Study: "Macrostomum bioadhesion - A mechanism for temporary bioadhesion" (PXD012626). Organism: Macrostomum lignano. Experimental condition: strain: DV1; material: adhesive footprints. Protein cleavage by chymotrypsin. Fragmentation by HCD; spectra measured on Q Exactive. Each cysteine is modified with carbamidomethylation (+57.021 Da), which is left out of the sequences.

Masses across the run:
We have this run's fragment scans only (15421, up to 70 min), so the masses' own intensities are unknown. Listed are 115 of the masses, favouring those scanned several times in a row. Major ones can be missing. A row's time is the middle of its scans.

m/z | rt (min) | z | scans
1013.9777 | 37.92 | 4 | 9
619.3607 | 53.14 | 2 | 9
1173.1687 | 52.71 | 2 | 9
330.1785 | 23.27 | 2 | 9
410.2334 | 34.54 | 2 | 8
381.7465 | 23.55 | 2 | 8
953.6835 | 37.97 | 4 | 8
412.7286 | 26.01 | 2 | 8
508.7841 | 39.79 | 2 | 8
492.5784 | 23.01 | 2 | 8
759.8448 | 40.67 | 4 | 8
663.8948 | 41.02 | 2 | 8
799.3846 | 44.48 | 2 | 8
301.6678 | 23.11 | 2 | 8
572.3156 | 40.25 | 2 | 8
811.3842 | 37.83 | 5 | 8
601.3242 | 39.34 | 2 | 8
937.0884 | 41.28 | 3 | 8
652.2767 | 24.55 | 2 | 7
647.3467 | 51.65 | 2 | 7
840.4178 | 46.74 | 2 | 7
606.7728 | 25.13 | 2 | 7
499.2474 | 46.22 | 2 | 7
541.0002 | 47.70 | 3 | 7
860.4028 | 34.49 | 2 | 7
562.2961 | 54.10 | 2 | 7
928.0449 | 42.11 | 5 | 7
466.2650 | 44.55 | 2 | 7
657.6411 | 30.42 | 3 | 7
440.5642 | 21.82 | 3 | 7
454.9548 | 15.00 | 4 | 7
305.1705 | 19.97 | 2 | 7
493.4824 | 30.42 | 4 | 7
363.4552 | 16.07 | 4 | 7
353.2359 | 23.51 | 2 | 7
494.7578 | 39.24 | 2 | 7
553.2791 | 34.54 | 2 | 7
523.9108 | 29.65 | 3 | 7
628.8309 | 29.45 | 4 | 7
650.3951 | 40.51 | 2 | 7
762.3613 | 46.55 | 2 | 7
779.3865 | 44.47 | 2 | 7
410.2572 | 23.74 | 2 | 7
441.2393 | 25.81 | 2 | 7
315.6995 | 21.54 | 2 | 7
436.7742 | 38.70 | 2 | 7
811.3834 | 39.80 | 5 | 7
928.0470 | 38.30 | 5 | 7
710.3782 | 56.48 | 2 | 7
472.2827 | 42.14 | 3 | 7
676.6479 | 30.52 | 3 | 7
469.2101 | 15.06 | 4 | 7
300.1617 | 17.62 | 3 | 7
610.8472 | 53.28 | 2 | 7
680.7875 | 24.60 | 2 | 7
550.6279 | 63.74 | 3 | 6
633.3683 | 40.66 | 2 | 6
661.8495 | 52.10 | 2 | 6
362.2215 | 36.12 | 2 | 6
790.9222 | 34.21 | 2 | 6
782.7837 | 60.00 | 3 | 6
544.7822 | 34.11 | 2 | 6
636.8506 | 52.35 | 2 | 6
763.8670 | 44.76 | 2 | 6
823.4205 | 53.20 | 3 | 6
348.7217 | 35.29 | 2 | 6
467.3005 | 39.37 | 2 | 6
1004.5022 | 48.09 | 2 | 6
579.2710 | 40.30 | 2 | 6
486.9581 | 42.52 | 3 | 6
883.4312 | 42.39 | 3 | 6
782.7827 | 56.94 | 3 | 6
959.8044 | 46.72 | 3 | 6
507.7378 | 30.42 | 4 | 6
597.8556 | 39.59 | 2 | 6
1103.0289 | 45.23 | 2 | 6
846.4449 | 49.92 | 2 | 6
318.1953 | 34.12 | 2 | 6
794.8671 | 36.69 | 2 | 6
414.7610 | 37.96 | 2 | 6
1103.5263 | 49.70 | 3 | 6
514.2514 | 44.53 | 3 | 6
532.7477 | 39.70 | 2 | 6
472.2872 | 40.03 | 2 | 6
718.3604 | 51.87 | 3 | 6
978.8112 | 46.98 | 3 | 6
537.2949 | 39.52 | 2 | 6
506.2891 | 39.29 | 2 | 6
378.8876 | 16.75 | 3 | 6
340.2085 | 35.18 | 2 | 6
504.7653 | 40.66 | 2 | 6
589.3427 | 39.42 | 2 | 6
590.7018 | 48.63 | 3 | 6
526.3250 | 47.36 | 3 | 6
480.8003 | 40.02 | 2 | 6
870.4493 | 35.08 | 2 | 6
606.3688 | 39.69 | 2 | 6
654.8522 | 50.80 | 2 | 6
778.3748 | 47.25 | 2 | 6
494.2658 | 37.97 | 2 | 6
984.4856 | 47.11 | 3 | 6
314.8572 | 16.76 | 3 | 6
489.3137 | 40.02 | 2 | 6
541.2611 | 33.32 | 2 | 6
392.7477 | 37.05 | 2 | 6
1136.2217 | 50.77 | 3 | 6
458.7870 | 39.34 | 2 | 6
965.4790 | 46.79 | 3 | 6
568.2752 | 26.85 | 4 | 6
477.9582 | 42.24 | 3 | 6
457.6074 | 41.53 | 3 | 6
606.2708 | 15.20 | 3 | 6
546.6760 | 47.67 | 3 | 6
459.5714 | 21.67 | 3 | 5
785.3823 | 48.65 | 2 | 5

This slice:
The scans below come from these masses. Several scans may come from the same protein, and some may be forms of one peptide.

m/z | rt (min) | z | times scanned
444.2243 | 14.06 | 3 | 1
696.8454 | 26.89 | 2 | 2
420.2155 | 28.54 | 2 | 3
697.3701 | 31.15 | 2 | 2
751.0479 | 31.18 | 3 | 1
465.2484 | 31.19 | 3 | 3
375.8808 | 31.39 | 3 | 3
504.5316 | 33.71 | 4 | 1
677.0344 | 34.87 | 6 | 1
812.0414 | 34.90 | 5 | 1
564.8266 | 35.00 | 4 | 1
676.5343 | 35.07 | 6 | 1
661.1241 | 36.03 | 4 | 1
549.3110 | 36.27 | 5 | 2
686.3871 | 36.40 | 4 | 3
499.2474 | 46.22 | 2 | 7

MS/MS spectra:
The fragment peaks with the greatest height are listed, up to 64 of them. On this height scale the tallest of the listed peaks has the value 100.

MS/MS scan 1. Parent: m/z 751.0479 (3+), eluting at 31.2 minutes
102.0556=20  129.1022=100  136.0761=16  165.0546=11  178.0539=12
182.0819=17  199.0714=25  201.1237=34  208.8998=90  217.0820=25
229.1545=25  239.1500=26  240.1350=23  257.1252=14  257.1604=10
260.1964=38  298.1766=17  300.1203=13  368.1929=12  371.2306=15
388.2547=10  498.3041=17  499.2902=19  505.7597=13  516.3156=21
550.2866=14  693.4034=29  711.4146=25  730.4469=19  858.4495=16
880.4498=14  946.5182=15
Candidate: EVNRVIM(ox)TSEESETIQQKL at M+1
Posterior probability: 90%
Also possible: none
Fragment assignments:
a1 102.0556
a2 201.1237
y2 260.1964
y3-NH3 371.2306
y3 388.2547
y4-H2O 498.3041
y4-NH3 499.2902
y4 516.3156
b6-H2O 693.4034
b6 711.4146
y6 730.4469
b7 858.4495
y8 946.5182

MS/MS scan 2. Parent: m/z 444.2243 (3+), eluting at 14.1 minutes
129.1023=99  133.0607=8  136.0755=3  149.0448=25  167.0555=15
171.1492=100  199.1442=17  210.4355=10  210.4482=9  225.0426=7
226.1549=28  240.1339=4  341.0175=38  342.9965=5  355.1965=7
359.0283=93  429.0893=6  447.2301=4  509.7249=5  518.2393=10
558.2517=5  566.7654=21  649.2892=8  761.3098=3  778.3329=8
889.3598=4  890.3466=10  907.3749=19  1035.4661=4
Candidate: VVPKEESDRSAN
Posterior probability: 99%
Also possible: none
Fragment assignments:
y1 133.0607
a2 171.1492
b2 199.1442
int PKE 355.1965
y4 447.2301
y9-NH3^2 509.7249
y9^2 518.2393
y10-NH3^2 558.2517
y10^2 566.7654
y6 649.2892
y7-NH3 761.3098
y7 778.3329
y8-H2O 889.3598
y8-NH3 890.3466
y8 907.3749
y9 1035.4661

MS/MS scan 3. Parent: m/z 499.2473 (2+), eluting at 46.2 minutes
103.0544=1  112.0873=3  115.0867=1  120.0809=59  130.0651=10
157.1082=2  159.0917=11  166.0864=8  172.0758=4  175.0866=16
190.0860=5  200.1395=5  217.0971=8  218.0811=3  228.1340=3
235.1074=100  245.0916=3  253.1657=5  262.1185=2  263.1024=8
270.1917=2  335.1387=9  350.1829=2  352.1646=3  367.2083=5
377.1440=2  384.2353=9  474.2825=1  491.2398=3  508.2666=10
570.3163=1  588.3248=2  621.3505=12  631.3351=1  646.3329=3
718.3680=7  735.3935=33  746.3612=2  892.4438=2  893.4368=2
Candidate: DFNLRWF
Posterior probability: 99%
Also possible: none
Fragment assignments:
imm(R-NH3) 112.0873
imm(F) 120.0809
imm(W) 159.0917
y1 166.0864
int NL-CO 200.1395
int NL 228.1340
a2 235.1074
b2-H2O 245.0916
int FN 262.1185
b2 263.1024
int LR 270.1917
y2 352.1646
b3 377.1440
int NLR 384.2353
y3-NH3 491.2398
y3 508.2666
int NLRW 570.3163
y4 621.3505
b5 646.3329
y5-NH3 718.3680
y5 735.3935

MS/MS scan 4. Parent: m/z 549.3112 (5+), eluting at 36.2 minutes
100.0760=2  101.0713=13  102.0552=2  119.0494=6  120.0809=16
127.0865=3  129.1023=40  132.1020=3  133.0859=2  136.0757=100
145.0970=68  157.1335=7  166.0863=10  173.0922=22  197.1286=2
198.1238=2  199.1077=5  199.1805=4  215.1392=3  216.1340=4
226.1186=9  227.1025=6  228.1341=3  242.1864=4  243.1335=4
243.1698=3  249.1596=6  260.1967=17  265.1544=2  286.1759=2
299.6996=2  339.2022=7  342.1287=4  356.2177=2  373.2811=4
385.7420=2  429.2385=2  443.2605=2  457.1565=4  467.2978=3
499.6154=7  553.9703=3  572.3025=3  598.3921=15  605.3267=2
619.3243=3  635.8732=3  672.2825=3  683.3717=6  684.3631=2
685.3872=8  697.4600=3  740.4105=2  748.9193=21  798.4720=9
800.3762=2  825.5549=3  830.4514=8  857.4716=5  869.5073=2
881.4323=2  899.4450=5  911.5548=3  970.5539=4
Candidate: TAINSKLEIIYPEDDSKKVPQIKL
Posterior probability: 99%
Also possible: none
Fragment assignments:
imm(Q) 101.0713
imm(E) 102.0552
y1 132.1020
imm(Y) 136.0757
a2 145.0970
b2 173.0922
int VP 197.1286
int PQ-CO 198.1238
int PE-CO 199.1077
int LE-CO 215.1392
int SK 216.1340
int PQ 226.1186
int PE 227.1025
int IN 228.1341
y2-H2O 242.1864
int LE 243.1335
y2-NH3 243.1698
y2 260.1967
b3 286.1759
y5^2 299.6996
int PQI 339.2022
int PED 342.1287
int LEI 356.2177
y3 373.2811
b8^2 429.2385
int INSK 443.2605
int PEDD 457.1565
int PQIK 467.2978
y13^3 499.6154
y14^3 553.9703
y5 598.3921
y11^2 635.8732
int PEDDSK 672.2825
y6 697.4600
y13-NH3^2 740.4105
y13^2 748.9193
y7 825.5549
y14^2 830.4514
b8 857.4716
b9 970.5539

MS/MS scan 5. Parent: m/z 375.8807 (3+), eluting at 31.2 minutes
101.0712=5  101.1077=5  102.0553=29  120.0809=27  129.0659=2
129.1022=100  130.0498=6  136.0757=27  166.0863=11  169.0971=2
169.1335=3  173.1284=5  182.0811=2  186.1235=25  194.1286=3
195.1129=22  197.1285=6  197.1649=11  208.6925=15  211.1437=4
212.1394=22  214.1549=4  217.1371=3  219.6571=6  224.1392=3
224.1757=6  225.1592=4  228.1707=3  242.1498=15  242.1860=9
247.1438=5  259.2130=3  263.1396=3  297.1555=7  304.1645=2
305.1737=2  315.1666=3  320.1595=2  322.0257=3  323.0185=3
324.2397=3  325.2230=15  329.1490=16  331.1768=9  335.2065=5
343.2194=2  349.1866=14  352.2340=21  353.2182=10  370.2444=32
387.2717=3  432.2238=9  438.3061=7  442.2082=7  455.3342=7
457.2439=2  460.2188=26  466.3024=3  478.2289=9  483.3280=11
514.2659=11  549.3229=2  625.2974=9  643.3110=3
Candidate: KIQIEGKYF
Posterior probability: 99%
Also possible: none
Fragment assignments:
imm(Q) 101.0712
a1 101.1077
imm(E) 102.0553
imm(F) 120.0809
imm(Y) 136.0757
y1 166.0863
b2-H2O 224.1757
b2-NH3 225.1592
b2 242.1860
int EGK-H2O 297.1555
int EGK 315.1666
y2 329.1490
int GKY 349.1866
b3-H2O 352.2340
b3-NH3 353.2182
b3 370.2444
a4 455.3342
y3 457.2439
b4-NH3 466.3024
int EGKY 478.2289
b4 483.3280
y4 514.2659
y5-H2O 625.2974
y5 643.3110

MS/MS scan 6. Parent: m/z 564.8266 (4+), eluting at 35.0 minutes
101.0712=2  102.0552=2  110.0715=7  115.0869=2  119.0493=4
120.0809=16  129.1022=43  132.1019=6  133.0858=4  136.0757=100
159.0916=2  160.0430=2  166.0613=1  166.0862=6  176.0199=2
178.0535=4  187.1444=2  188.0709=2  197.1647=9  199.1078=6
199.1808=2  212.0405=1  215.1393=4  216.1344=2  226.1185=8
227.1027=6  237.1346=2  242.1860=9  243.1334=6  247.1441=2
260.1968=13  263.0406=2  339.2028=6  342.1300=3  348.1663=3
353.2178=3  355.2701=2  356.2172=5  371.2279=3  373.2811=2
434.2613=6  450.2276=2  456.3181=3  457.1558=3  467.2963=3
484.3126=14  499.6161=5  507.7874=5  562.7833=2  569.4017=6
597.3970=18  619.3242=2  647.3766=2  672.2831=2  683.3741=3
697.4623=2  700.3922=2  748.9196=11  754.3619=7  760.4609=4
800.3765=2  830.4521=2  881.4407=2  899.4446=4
Relative to scan 4, this peptide measures about 486.24 Da lighter. The peaks in common include that scan's y1, y2, y3, y6, y13^2, y13^3 and y14^2. Moved by the same mass: scan 4's b8 to 371.2279 (b3 here), b9 to 484.3126 (b4 here).
Candidate: KLEIIYPEDDSKKVPQIKL
Posterior probability: 99%
Also possible: none
Fragment assignments:
imm(Q) 101.0712
imm(E) 102.0552
y1 132.1019
imm(Y) 136.0757
y3^2 187.1444
int PE-CO 199.1078
int LE-CO 215.1393
int SK 216.1344
int PQ 226.1185
int PE 227.1027
b2 242.1860
int LE 243.1334
y2 260.1968
int PQI 339.2028
int PED 342.1300
b3-H2O 353.2178
y3-H2O 355.2701
int LEI 356.2172
b3 371.2279
y3 373.2811
a4 456.3181
int PEDD 457.1558
int PQIK 467.2963
b4 484.3126
y13^3 499.6161
a5 569.4017
b5 597.3970
int PEDDSK 672.2831
y6 697.4623
y12^2 700.3922
y13^2 748.9196
b6 760.4609
y14^2 830.4521

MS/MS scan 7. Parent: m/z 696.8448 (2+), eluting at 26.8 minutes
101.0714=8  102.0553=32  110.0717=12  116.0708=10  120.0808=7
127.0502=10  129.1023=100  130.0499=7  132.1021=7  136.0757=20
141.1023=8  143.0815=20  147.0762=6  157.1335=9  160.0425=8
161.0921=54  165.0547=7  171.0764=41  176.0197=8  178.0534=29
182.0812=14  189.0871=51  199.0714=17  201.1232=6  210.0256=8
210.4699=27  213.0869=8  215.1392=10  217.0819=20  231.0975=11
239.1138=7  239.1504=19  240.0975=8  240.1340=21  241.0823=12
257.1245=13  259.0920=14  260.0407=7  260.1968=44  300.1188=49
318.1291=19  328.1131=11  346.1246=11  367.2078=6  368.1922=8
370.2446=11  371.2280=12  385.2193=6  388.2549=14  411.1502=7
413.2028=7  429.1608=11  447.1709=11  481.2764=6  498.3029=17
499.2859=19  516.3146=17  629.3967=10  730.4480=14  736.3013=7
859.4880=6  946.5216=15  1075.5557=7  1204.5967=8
Candidate: TSEESETIQQKL
Posterior probability: 99%
Also possible: none
Fragment assignments:
imm(Q) 101.0714
imm(E) 102.0553
y1 132.1021
a2 161.0921
b2-H2O 171.0764
b2 189.0871
y2 260.1968
b3-H2O 300.1188
b3 318.1291
int SEE-H2O 328.1131
int SEE 346.1246
y3-H2O 370.2446
y3-NH3 371.2280
int QQK 385.2193
y3 388.2549
b4-H2O 429.1608
b4 447.1709
y4-H2O 498.3029
y4-NH3 499.2859
y4 516.3146
y5 629.3967
y6 730.4480
y7 859.4880
y8 946.5216
y9 1075.5557
y10 1204.5967

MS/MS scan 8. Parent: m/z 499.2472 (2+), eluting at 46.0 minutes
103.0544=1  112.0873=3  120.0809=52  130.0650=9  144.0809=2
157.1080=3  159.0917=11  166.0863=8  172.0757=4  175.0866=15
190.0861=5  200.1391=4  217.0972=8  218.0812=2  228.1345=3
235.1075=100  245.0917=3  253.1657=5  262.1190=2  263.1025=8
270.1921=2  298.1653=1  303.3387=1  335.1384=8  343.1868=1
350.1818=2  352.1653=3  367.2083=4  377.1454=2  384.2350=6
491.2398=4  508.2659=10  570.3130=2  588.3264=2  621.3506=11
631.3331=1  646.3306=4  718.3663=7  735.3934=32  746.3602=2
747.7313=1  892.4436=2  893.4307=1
Same precursor as scan 3 and at about the same time. The peaks in common include that scan's b2, b3, b5, y1, y2, y3, y4 and y5.
Candidate: DFNLRWF
Posterior probability: 99%
Also possible: none
Fragment assignments:
imm(R-NH3) 112.0873
imm(F) 120.0809
imm(W) 159.0917
y1 166.0863
int NL-CO 200.1391
int NL 228.1345
a2 235.1075
b2-H2O 245.0917
int FN 262.1190
b2 263.1025
int LR 270.1921
int RW 343.1868
y2 352.1653
b3 377.1454
int NLR 384.2350
y3-NH3 491.2398
y3 508.2659
int NLRW 570.3130
y4 621.3506
b5 646.3306
y5-NH3 718.3663
y5 735.3934

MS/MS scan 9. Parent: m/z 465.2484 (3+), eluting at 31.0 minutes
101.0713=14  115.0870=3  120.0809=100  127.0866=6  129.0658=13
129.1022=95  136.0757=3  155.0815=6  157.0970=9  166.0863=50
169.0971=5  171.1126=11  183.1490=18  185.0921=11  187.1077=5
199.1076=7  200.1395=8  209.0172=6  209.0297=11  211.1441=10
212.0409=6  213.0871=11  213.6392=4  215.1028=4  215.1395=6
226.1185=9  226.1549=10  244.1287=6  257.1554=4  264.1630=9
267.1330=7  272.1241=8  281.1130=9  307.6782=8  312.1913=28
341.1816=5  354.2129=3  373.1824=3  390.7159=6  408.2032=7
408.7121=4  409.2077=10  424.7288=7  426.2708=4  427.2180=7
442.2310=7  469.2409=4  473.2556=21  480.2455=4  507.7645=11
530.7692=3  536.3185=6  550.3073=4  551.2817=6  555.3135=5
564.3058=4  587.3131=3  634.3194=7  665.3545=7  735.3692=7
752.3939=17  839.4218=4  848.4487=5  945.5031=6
Candidate: TPKDLSSERITF
Posterior probability: 99%
Also possible: none
Fragment assignments:
imm(F) 120.0809
y1 166.0863
a2 171.1126
b2 199.1076
y2 267.1330
int PKD 341.1816
int SER 373.1824
b4 442.2310
b9^2 507.7645
y4 536.3185
b5 555.3135
b10^2 564.3058
y5 665.3545
y6-NH3 735.3692
y6 752.3939
y7 839.4218

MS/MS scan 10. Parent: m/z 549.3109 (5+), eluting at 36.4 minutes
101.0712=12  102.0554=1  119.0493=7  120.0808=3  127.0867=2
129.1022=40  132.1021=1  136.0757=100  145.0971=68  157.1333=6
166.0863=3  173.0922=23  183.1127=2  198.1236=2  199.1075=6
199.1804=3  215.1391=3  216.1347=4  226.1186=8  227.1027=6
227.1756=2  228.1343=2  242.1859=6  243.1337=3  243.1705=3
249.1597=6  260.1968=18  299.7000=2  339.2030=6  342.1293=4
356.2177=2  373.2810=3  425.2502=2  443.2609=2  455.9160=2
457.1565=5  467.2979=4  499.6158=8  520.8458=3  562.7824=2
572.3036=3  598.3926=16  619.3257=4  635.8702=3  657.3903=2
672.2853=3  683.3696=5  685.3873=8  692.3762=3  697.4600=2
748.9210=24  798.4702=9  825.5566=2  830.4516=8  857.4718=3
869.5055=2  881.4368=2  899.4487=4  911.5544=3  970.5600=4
Same precursor as scan 4 and at about the same time. Recurring here: scan 4's y5, y5^2, y6, y7, y11^2, y13^2, y13^3 and y14^2.
Candidate: TAINSKLEIIYPEDDSKKVPQIKL
Posterior probability: 99%
Also possible: none
Fragment assignments:
imm(Q) 101.0712
imm(E) 102.0554
y1 132.1021
imm(Y) 136.0757
a2 145.0971
b2 173.0922
int PQ-CO 198.1236
int PE-CO 199.1075
int II-CO 199.1804
int LE-CO 215.1391
int SK 216.1347
int PQ 226.1186
int PE 227.1027
int II 227.1756
int IN 228.1343
y2-H2O 242.1859
int LE 243.1337
y2-NH3 243.1705
y2 260.1968
y5^2 299.7000
int PQI 339.2030
int PED 342.1293
int LEI 356.2177
y3 373.2810
int INSK 443.2609
int PEDD 457.1565
int PQIK 467.2979
y13^3 499.6158
y9^2 520.8458
y5 598.3926
y11^2 635.8702
int PEDDSK 672.2853
y6 697.4600
y13^2 748.9210
y7 825.5566
y14^2 830.4516
b8 857.4718
b9 970.5600

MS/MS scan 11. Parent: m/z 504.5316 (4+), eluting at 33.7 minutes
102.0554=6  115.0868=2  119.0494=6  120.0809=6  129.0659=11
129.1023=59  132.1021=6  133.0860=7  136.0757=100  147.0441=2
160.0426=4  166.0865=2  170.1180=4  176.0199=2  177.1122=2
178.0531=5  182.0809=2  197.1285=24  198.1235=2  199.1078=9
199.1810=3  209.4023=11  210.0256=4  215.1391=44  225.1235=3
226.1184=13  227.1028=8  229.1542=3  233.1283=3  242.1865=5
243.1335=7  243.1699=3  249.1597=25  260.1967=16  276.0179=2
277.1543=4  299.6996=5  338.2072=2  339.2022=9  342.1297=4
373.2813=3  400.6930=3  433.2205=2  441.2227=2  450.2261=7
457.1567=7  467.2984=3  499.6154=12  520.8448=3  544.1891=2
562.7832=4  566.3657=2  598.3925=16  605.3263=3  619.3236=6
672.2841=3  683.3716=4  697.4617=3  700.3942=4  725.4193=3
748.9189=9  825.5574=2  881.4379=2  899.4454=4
Relative to scan 6, this peptide measures about 241.18 Da lighter. The peaks in common include that scan's y1, y2, y3, y6, y12^2, y13^2 and y13^3. Shifted by that mass: that scan's b4 to 243.1335 (b2 here).
Candidate: EIIYPEDDSKKVPQIKL
Posterior probability: 99%
Also possible: none
Fragment assignments:
a1 102.0554
y1 132.1021
imm(Y) 136.0757
int VP 197.1285
int PQ-CO 198.1235
int PE-CO 199.1078
a2 215.1391
b2-H2O 225.1235
int PQ 226.1184
int PE 227.1028
y2-H2O 242.1865
b2 243.1335
y2-NH3 243.1699
int IY-CO 249.1597
y2 260.1967
int IY 277.1543
y5^2 299.6996
b3-H2O 338.2072
int PQI 339.2022
int PED 342.1297
y3 373.2813
int PEDD 457.1567
int PQIK 467.2984
y13^3 499.6154
y9^2 520.8448
int PEDDS 544.1891
y5 598.3925
int PEDDSK 672.2841
y6 697.4617
y12^2 700.3942
y13^2 748.9189
y7 825.5574

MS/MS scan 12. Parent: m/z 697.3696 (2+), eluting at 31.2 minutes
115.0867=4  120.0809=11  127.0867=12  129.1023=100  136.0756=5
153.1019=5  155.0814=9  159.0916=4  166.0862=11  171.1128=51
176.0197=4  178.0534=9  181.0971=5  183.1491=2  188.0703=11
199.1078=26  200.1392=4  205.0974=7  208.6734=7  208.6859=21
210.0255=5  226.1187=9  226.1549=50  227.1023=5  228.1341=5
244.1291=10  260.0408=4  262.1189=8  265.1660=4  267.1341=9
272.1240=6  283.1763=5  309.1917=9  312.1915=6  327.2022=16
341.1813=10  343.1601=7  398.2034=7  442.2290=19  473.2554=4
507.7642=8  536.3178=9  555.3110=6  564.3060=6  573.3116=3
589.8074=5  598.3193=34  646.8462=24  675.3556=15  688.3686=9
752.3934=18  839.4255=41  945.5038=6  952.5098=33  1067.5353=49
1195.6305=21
Same neutral mass as scan 9, in a different charge state and at about the same time. Recurring here: scan 9's b5, b9^2, b10^2, y1, y2, y4, y6 and y7.
Candidate: TPKDLSSERITF
Posterior probability: 99%
Also possible: none
Fragment assignments:
imm(F) 120.0809
y1 166.0862
a2 171.1128
b2-H2O 181.0971
b2 199.1078
int PK 226.1549
int KD 244.1291
y2 267.1341
b3-H2O 309.1917
b3 327.2022
int PKD 341.1813
b4 442.2290
b9^2 507.7642
y4 536.3178
b5 555.3110
b10^2 564.3060
y10-NH3^2 589.8074
y10^2 598.3193
y11^2 646.8462
precursor-H2O^2 688.3686
y6 752.3934
y7 839.4255
y8 952.5098
y9 1067.5353
y10 1195.6305

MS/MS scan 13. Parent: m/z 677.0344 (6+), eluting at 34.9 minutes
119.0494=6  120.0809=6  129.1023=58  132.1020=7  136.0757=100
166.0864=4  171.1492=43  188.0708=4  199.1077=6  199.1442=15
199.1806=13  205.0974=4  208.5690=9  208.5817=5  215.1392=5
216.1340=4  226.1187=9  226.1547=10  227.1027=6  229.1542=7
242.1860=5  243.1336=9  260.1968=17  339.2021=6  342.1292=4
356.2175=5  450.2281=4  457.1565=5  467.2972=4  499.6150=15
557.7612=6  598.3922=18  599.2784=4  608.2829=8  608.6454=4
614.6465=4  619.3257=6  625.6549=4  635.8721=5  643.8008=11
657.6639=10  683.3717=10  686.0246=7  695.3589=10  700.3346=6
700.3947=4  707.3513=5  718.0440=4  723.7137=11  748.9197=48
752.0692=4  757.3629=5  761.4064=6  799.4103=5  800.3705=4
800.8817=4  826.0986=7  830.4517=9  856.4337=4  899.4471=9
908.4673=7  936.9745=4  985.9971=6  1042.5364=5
Candidate: VVPKEESDRSANTAINSKLEIIYPEDDSKKVPQIKL at M+3
Posterior probability: 90%
Also possible: none
Fragment assignments:
y1 132.1020
imm(Y) 136.0757
a2 171.1492
int PE-CO 199.1077
b2 199.1442
int LE-CO 215.1392
int SK 216.1340
int PQ 226.1187
int PK 226.1547
int PE 227.1027
y2-H2O 242.1860
int LE 243.1336
y2 260.1968
int PQI 339.2021
int PED 342.1292
int LEI 356.2175
int PEDD 457.1565
int PQIK 467.2972
y13^3 499.6150
y5 598.3922
y11^2 635.8721
y12^2 700.3947
b13^2 707.3513
b20^3 723.7137
y13^2 748.9197
b21^3 761.4064
b15^2 799.4103
y14^2 830.4517
b16^2 856.4337

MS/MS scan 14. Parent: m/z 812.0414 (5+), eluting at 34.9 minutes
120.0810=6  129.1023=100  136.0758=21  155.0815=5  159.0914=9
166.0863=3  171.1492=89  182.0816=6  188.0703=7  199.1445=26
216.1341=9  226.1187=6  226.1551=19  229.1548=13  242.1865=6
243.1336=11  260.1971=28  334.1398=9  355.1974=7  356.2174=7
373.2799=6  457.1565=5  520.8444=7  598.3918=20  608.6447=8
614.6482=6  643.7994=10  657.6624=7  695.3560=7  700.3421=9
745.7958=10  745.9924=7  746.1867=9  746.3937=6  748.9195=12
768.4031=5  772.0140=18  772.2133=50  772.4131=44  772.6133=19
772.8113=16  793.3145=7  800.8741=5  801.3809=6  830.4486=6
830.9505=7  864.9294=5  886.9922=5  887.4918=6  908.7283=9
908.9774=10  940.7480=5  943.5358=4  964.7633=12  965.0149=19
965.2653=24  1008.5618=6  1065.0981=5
Candidate: VVPKEESDRSANTAINSKLEIIYPEDDSKKVPQIKL at M+2
Posterior probability: 90%
Also possible: none
Fragment assignments:
imm(Y) 136.0758
a2 171.1492
b2 199.1445
y2-H2O 242.1865
y2 260.1971
int PKE 355.1974
int LEI 356.2174
y3 373.2799
int PEDD 457.1565
y9^2 520.8444
y5 598.3918
y13^2 748.9195
y34^5 772.0140
y34^5 M+1 772.2133
y34^5 M+2 772.4131
y34^5 M+3 772.6133
y14^2 830.4486
y14^2 M+1 830.9505
y15^2 886.9922
y15^2 M+1 887.4918
y16^2 943.5358

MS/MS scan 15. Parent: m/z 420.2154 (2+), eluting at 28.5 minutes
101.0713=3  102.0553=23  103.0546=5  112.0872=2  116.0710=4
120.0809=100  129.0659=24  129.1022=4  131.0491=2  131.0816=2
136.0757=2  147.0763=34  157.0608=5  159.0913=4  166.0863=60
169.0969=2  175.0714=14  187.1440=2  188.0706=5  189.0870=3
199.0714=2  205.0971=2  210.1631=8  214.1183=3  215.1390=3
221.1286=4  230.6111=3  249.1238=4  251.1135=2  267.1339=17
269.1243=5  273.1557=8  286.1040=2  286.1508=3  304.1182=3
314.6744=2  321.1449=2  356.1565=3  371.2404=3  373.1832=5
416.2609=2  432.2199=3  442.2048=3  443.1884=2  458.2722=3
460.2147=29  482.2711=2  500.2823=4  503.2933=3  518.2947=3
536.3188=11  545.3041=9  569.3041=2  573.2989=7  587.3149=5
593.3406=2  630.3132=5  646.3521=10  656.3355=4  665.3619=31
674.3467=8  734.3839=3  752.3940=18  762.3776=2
Against scan 9, this peptide measures about 554.31 Da lighter. The peaks in common include that scan's y1, y2, y4, y5 and y6. Shifted by that mass, divided by the ion's charge: that scan's b9^2 to 230.6111 (b4^2 here).
Candidate: SSERITF
Posterior probability: 99%
Also possible: none
Fragment assignments:
imm(E) 102.0553
imm(R-NH3) 112.0872
imm(F) 120.0809
a2 147.0763
b2-H2O 157.0608
y1 166.0863
b2 175.0714
int IT-CO 187.1440
int IT 215.1390
b4^2 230.6111
y2-H2O 249.1238
y2 267.1339
b3-H2O 286.1040
int ER 286.1508
int RIT 371.2404
int SER 373.1832
a4 432.2199
b4-H2O 442.2048
b4-NH3 443.1884
b4 460.2147
int ERIT 500.2823
y4 536.3188
a5 545.3041
b5 573.2989
a6 646.3521
b6-H2O 656.3355
y5 665.3619
b6 674.3467
y6-H2O 734.3839
y6 752.3940

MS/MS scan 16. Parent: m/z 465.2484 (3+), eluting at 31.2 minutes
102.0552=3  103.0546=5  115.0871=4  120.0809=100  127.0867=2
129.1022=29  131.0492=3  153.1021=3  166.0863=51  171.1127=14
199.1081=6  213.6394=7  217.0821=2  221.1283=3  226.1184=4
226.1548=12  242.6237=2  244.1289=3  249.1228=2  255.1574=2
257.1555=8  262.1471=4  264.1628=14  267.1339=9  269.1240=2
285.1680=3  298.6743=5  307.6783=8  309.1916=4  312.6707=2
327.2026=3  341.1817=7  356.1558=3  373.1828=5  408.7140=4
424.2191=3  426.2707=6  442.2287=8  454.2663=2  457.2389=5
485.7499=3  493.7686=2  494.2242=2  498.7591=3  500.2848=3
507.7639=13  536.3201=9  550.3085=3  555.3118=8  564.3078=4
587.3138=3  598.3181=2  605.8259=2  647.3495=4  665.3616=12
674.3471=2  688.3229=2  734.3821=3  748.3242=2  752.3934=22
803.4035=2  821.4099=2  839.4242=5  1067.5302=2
Same precursor as scan 9 and at about the same time. The peaks in common include scan 9's b9^2, b10^2, y1, y2, y4, y5, y6 and y7.
Candidate: TPKDLSSERITF
Posterior probability: 99%
Also possible: none
Fragment assignments:
imm(E) 102.0552
imm(F) 120.0809
y1 166.0863
a2 171.1127
b2 199.1081
int SE 217.0821
int PK 226.1548
int KD 244.1289
y2-H2O 249.1228
y2 267.1339
b3-H2O 309.1916
b6-H2O^2 312.6707
b3 327.2026
int PKD 341.1817
int SER 373.1828
b4-H2O 424.2191
b4 442.2287
int PKDL 454.2663
b9-H2O^2 498.7591
int ERIT 500.2848
b9^2 507.7639
y4 536.3201
b5 555.3118
b10^2 564.3078
y10^2 598.3181
b11-H2O^2 605.8259
y5-H2O 647.3495
y5 665.3616
y6-H2O 734.3821
y6 752.3934
y7-H2O 821.4099
y7 839.4242
y9 1067.5302

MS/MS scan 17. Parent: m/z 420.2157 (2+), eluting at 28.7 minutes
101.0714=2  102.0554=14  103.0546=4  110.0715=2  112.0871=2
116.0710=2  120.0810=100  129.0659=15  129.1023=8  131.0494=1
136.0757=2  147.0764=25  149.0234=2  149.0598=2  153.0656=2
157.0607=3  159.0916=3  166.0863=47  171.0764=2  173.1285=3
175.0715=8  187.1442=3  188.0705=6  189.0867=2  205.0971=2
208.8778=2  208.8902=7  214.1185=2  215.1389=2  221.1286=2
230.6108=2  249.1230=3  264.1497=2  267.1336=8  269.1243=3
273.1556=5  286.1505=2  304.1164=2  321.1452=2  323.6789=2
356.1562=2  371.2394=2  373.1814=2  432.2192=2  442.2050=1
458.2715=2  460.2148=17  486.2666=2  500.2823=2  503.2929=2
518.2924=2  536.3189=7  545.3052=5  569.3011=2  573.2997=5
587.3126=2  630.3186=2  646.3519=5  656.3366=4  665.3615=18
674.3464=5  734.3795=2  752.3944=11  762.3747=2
Same precursor as scan 15 and at about the same time. Shared peaks include scan 15's b4^2, b5, b6, y1, y2, y4, y5 and y6.
Candidate: SSERITF
Posterior probability: 99%
Also possible: none
Fragment assignments:
imm(E) 102.0554
imm(R-NH3) 112.0871
imm(F) 120.0810
a2 147.0764
b2-H2O 157.0607
y1 166.0863
b2 175.0715
int IT-CO 187.1442
int IT 215.1389
b4^2 230.6108
y2-H2O 249.1230
y2 267.1336
int ER 286.1505
b3 304.1164
int RIT 371.2394
int SER 373.1814
a4 432.2192
b4-H2O 442.2050
b4 460.2148
int SERI 486.2666
int ERIT 500.2823
y4 536.3189
a5 545.3052
b5 573.2997
a6 646.3519
b6-H2O 656.3366
y5 665.3615
b6 674.3464
y6-H2O 734.3795
y6 752.3944

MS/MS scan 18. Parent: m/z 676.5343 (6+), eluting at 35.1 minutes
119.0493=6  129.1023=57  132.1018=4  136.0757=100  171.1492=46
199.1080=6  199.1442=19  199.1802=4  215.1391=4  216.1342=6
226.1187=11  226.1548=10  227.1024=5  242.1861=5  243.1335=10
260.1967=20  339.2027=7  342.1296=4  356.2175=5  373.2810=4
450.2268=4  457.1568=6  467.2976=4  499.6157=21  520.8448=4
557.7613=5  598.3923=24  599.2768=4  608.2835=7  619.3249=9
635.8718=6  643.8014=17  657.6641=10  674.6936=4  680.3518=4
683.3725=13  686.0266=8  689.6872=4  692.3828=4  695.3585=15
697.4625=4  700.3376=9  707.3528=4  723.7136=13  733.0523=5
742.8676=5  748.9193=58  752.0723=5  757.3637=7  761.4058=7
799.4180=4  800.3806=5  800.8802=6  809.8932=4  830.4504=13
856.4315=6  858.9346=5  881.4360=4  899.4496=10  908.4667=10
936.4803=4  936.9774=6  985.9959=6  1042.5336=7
Relative to scan 4, the neutral mass is about 1311.64 Da heavier. The peaks in common include that scan's y2, y3, y5, y6, y11^2, y13^2, y13^3 and y14^2.
Candidate: VVPKEESDRSANTAINSKLEIIYPEDDSKKVPQIKL
Posterior probability: 90%
Also possible: none
Fragment assignments:
y1 132.1018
imm(Y) 136.0757
a2 171.1492
int PE-CO 199.1080
b2 199.1442
int LE-CO 215.1391
int SK 216.1342
int PQ 226.1187
int PK 226.1548
int PE 227.1024
y2-H2O 242.1861
int LE 243.1335
y2 260.1967
int PQI 339.2027
int PED 342.1296
int LEI 356.2175
y3 373.2810
int PEDD 457.1568
int PQIK 467.2976
y13^3 499.6157
y9^2 520.8448
y5 598.3923
y11^2 635.8718
y6 697.4625
b13^2 707.3528
b20^3 723.7136
b14^2 742.8676
y13^2 748.9193
b21^3 761.4058
b15^2 799.4180
y14^2 830.4504
b16^2 856.4315

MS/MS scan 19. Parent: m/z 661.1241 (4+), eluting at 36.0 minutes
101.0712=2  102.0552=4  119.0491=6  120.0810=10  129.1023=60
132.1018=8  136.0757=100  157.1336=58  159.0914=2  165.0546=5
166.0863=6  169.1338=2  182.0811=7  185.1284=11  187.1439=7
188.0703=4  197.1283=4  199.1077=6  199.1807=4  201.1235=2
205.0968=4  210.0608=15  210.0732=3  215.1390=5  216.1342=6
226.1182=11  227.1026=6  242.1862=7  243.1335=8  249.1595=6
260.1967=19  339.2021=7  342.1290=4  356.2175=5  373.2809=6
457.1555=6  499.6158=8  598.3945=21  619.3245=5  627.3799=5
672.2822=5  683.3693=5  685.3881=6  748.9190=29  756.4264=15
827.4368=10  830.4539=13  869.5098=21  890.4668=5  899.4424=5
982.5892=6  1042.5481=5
Against scan 10, this peptide measures about 101.05 Da lighter. Recurring here: that scan's y1, y2, y3, y5, y13^2, y13^3 and y14^2. Shifted by that mass: that scan's b8 to 756.4264 (b7 here), b9 to 869.5098 (b8 here).
Candidate: AINSKLEIIYPEDDSKKVPQIKL
Posterior probability: 90%
Also possible: none
Fragment assignments:
imm(Q) 101.0712
imm(E) 102.0552
y1 132.1018
imm(Y) 136.0757
a2 157.1336
int VP-CO 169.1338
b2 185.1284
y3^2 187.1439
int VP 197.1283
int PE-CO 199.1077
int LE-CO 215.1390
int SK 216.1342
int PQ 226.1182
int PE 227.1026
y2-H2O 242.1862
int LE 243.1335
y2 260.1967
int PQI 339.2021
int PED 342.1290
int LEI 356.2175
y3 373.2809
int PEDD 457.1555
y13^3 499.6158
y5 598.3945
b6 627.3799
int PEDDSK 672.2822
y13^2 748.9190
b7 756.4264
y14^2 830.4539
b8 869.5098
b9 982.5892

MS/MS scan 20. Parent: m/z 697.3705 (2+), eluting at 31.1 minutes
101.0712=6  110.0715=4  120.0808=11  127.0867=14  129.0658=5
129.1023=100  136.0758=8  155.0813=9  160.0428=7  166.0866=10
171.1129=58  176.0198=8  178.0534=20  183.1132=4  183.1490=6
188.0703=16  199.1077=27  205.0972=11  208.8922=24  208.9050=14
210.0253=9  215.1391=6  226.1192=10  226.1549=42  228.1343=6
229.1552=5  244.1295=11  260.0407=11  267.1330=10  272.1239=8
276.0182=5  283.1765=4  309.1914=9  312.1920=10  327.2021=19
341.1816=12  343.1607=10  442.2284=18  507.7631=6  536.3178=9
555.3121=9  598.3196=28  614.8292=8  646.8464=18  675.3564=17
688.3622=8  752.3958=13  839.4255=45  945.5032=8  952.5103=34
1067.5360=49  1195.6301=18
Same precursor as scan 12 and at about the same time. The peaks in common include that scan's y4, y6, y7, y8, y9, y10, y10^2 and y11^2.
Candidate: TPKDLSSERITF
Posterior probability: 99%
Also possible: none
Fragment assignments:
imm(F) 120.0808
y1 166.0866
a2 171.1129
b2 199.1077
int IT 215.1391
int PK 226.1549
int KD 244.1295
y2 267.1330
b3-H2O 309.1914
b3 327.2021
int PKD 341.1816
b4 442.2284
b9^2 507.7631
y4 536.3178
b5 555.3121
y10^2 598.3196
b11^2 614.8292
y11^2 646.8464
precursor-H2O^2 688.3622
y6 752.3958
y7 839.4255
y8 952.5103
y9 1067.5360
y10 1195.6301

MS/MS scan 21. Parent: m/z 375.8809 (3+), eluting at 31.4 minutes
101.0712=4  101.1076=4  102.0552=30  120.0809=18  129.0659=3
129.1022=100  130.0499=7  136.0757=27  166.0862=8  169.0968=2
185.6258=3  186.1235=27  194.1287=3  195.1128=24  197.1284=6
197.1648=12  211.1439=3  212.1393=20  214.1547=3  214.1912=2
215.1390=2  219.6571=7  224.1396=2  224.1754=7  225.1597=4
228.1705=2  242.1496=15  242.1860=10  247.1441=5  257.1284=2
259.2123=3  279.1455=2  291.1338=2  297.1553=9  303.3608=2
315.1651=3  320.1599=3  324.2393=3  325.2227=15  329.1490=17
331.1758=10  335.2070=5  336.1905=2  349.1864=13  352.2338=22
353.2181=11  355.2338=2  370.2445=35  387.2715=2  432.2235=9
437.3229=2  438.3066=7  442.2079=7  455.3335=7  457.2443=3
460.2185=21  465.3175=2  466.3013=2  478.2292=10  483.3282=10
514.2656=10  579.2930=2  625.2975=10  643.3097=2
Same precursor as scan 5 and at about the same time. Shared peaks include that scan's b2, b3, b4, y1, y2, y3, y4 and y5.
Candidate: KIQIEGKYF
Posterior probability: 99%
Also possible: none
Fragment assignments:
imm(Q) 101.0712
a1 101.1076
imm(E) 102.0552
imm(F) 120.0809
imm(Y) 136.0757
y1 166.0862
b3^2 185.6258
a2 214.1912
b2-H2O 224.1754
b2-NH3 225.1597
b2 242.1860
int EGK-H2O 297.1553
int EGK 315.1651
y2 329.1490
int GKY 349.1864
b3-H2O 352.2338
b3-NH3 353.2181
int IQI 355.2338
b3 370.2445
a4 455.3335
y3 457.2443
b4-H2O 465.3175
b4-NH3 466.3013
int EGKY 478.2292
b4 483.3282
y4 514.2656
y5-H2O 625.2975
y5 643.3097

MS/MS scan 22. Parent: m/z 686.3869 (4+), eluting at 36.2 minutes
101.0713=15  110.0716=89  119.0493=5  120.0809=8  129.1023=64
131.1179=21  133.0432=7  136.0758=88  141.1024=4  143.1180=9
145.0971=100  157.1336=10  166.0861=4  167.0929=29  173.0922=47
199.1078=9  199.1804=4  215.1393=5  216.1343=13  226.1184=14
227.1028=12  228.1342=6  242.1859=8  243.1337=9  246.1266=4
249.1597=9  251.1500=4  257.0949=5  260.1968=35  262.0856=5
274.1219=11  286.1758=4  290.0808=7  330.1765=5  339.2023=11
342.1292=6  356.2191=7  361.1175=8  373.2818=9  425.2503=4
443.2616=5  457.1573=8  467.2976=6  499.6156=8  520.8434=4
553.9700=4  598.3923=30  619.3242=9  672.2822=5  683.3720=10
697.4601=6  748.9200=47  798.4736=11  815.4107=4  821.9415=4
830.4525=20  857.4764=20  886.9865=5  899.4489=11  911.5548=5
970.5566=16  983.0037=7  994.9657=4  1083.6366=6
The same neutral mass as scan 10, at another charge and at about the same time. Recurring here: scan 10's y2, y3, y5, y6, y9^2, y13^2, y13^3 and y14^2.
Candidate: TAINSKLEIIYPEDDSKKVPQIKL
Posterior probability: 90%
Also possible: none
Fragment assignments:
imm(Q) 101.0713
imm(Y) 136.0758
a2 145.0971
b2 173.0922
int PE-CO 199.1078
int LE-CO 215.1393
int SK 216.1343
int PQ 226.1184
int PE 227.1028
int IN 228.1342
y2-H2O 242.1859
int LE 243.1337
y2 260.1968
b3 286.1758
int NSK 330.1765
int PQI 339.2023
int PED 342.1292
int LEI 356.2191
y3 373.2818
int INSK 443.2616
int PEDD 457.1573
int PQIK 467.2976
y13^3 499.6156
y9^2 520.8434
y14^3 553.9700
y5 598.3923
int PEDDSK 672.2822
y6 697.4601
y13^2 748.9200
y14-NH3^2 821.9415
y14^2 830.4525
b8 857.4764
y15^2 886.9865
b9 970.5566
b10 1083.6366

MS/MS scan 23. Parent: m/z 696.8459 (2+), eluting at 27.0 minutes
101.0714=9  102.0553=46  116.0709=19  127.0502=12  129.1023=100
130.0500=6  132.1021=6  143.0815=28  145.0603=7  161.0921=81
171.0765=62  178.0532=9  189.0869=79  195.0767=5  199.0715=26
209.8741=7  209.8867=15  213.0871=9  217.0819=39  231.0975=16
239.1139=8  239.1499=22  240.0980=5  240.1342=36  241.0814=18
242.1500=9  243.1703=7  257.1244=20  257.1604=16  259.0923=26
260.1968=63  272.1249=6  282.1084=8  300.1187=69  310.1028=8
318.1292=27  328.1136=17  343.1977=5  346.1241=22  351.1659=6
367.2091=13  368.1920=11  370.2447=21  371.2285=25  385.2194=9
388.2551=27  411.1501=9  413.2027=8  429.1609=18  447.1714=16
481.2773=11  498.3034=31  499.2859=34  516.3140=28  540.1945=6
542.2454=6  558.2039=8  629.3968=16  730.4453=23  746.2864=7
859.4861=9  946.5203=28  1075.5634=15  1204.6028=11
The same precursor as scan 7 and at about the same time. Shared peaks include that scan's y3, y4, y5, y6, y7, y8, y9 and y10.
Candidate: TSEESETIQQKL
Posterior probability: 99%
Also possible: none
Fragment assignments:
imm(Q) 101.0714
imm(E) 102.0553
y1 132.1021
a2 161.0921
b2-H2O 171.0765
b2 189.0869
int SE-H2O 199.0715
int ET-H2O 213.0871
int SE 217.0819
int ET 231.0975
int EE-H2O 241.0814
int IQ 242.1500
y2-NH3 243.1703
int QQ 257.1244
int QK 257.1604
int EE 259.0923
y2 260.1968
b3-H2O 300.1187
b3 318.1292
int SEE-H2O 328.1136
int TIQ 343.1977
int SEE 346.1241
y3-H2O 370.2447
y3-NH3 371.2285
int QQK 385.2194
y3 388.2551
b4-H2O 429.1609
b4 447.1714
y4-H2O 498.3034
y4-NH3 499.2859
y4 516.3140
y5 629.3968
y6 730.4453
b7-H2O 746.2864
y7 859.4861
y8 946.5203
y9 1075.5634
y10 1204.6028

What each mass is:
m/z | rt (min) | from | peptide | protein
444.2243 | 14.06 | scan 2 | VVPKEESDRSAN | Vitellogenin domain-containing protein (A0A1I8JCU4)
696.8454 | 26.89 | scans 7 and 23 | TSEESETIQQKL | Vitellogenin domain-containing protein (A0A1I8JCU4)
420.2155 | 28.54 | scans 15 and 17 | SSERITF | Vitellogenin domain-containing protein (A0A1I8JCU4)
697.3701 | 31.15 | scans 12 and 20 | TPKDLSSERITF | Vitellogenin domain-containing protein (A0A1I8JCU4)
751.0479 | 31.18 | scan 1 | EVNRVIM(ox)TSEESETIQQKL at M+1 | Vitellogenin domain-containing protein (A0A1I8JCU4)
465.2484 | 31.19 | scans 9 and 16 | TPKDLSSERITF | Vitellogenin domain-containing protein (A0A1I8JCU4)
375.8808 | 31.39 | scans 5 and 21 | KIQIEGKYF | Vitellogenin domain-containing protein (A0A1I8JCU4)
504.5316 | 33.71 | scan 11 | EIIYPEDDSKKVPQIKL | Vitellogenin domain-containing protein (A0A1I8JCU4)
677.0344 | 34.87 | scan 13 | VVPKEESDRSANTAINSKLEIIYPEDDSKKVPQIKL at M+3 | Vitellogenin domain-containing protein (A0A1I8JCU4)
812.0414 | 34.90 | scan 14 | VVPKEESDRSANTAINSKLEIIYPEDDSKKVPQIKL at M+2 | Vitellogenin domain-containing protein (A0A1I8JCU4)
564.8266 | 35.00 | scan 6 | KLEIIYPEDDSKKVPQIKL | Vitellogenin domain-containing protein (A0A1I8JCU4)
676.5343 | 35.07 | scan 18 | VVPKEESDRSANTAINSKLEIIYPEDDSKKVPQIKL | Vitellogenin domain-containing protein (A0A1I8JCU4)
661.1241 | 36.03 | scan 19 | AINSKLEIIYPEDDSKKVPQIKL | Vitellogenin domain-containing protein (A0A1I8JCU4)
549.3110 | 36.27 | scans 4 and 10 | TAINSKLEIIYPEDDSKKVPQIKL | Vitellogenin domain-containing protein (A0A1I8JCU4)
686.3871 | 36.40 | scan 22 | TAINSKLEIIYPEDDSKKVPQIKL | Vitellogenin domain-containing protein (A0A1I8JCU4)
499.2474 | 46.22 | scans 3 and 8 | DFNLRWF | Vitellogenin domain-containing protein (A0A1I8JCU4)

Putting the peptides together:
- Scans 1, 2, 3, 4, 5, 6, 7, 8, 9, 10, 11, 12, 13, 14, 15, 16, 17, 18, 19, 20, 21, 22 and 23: 12 peptides of Vitellogenin domain-containing protein (A0A1I8JCU4). These scans cover residues 1084-1092, 1115-1169 and 1175-1193 of its 2081 residues.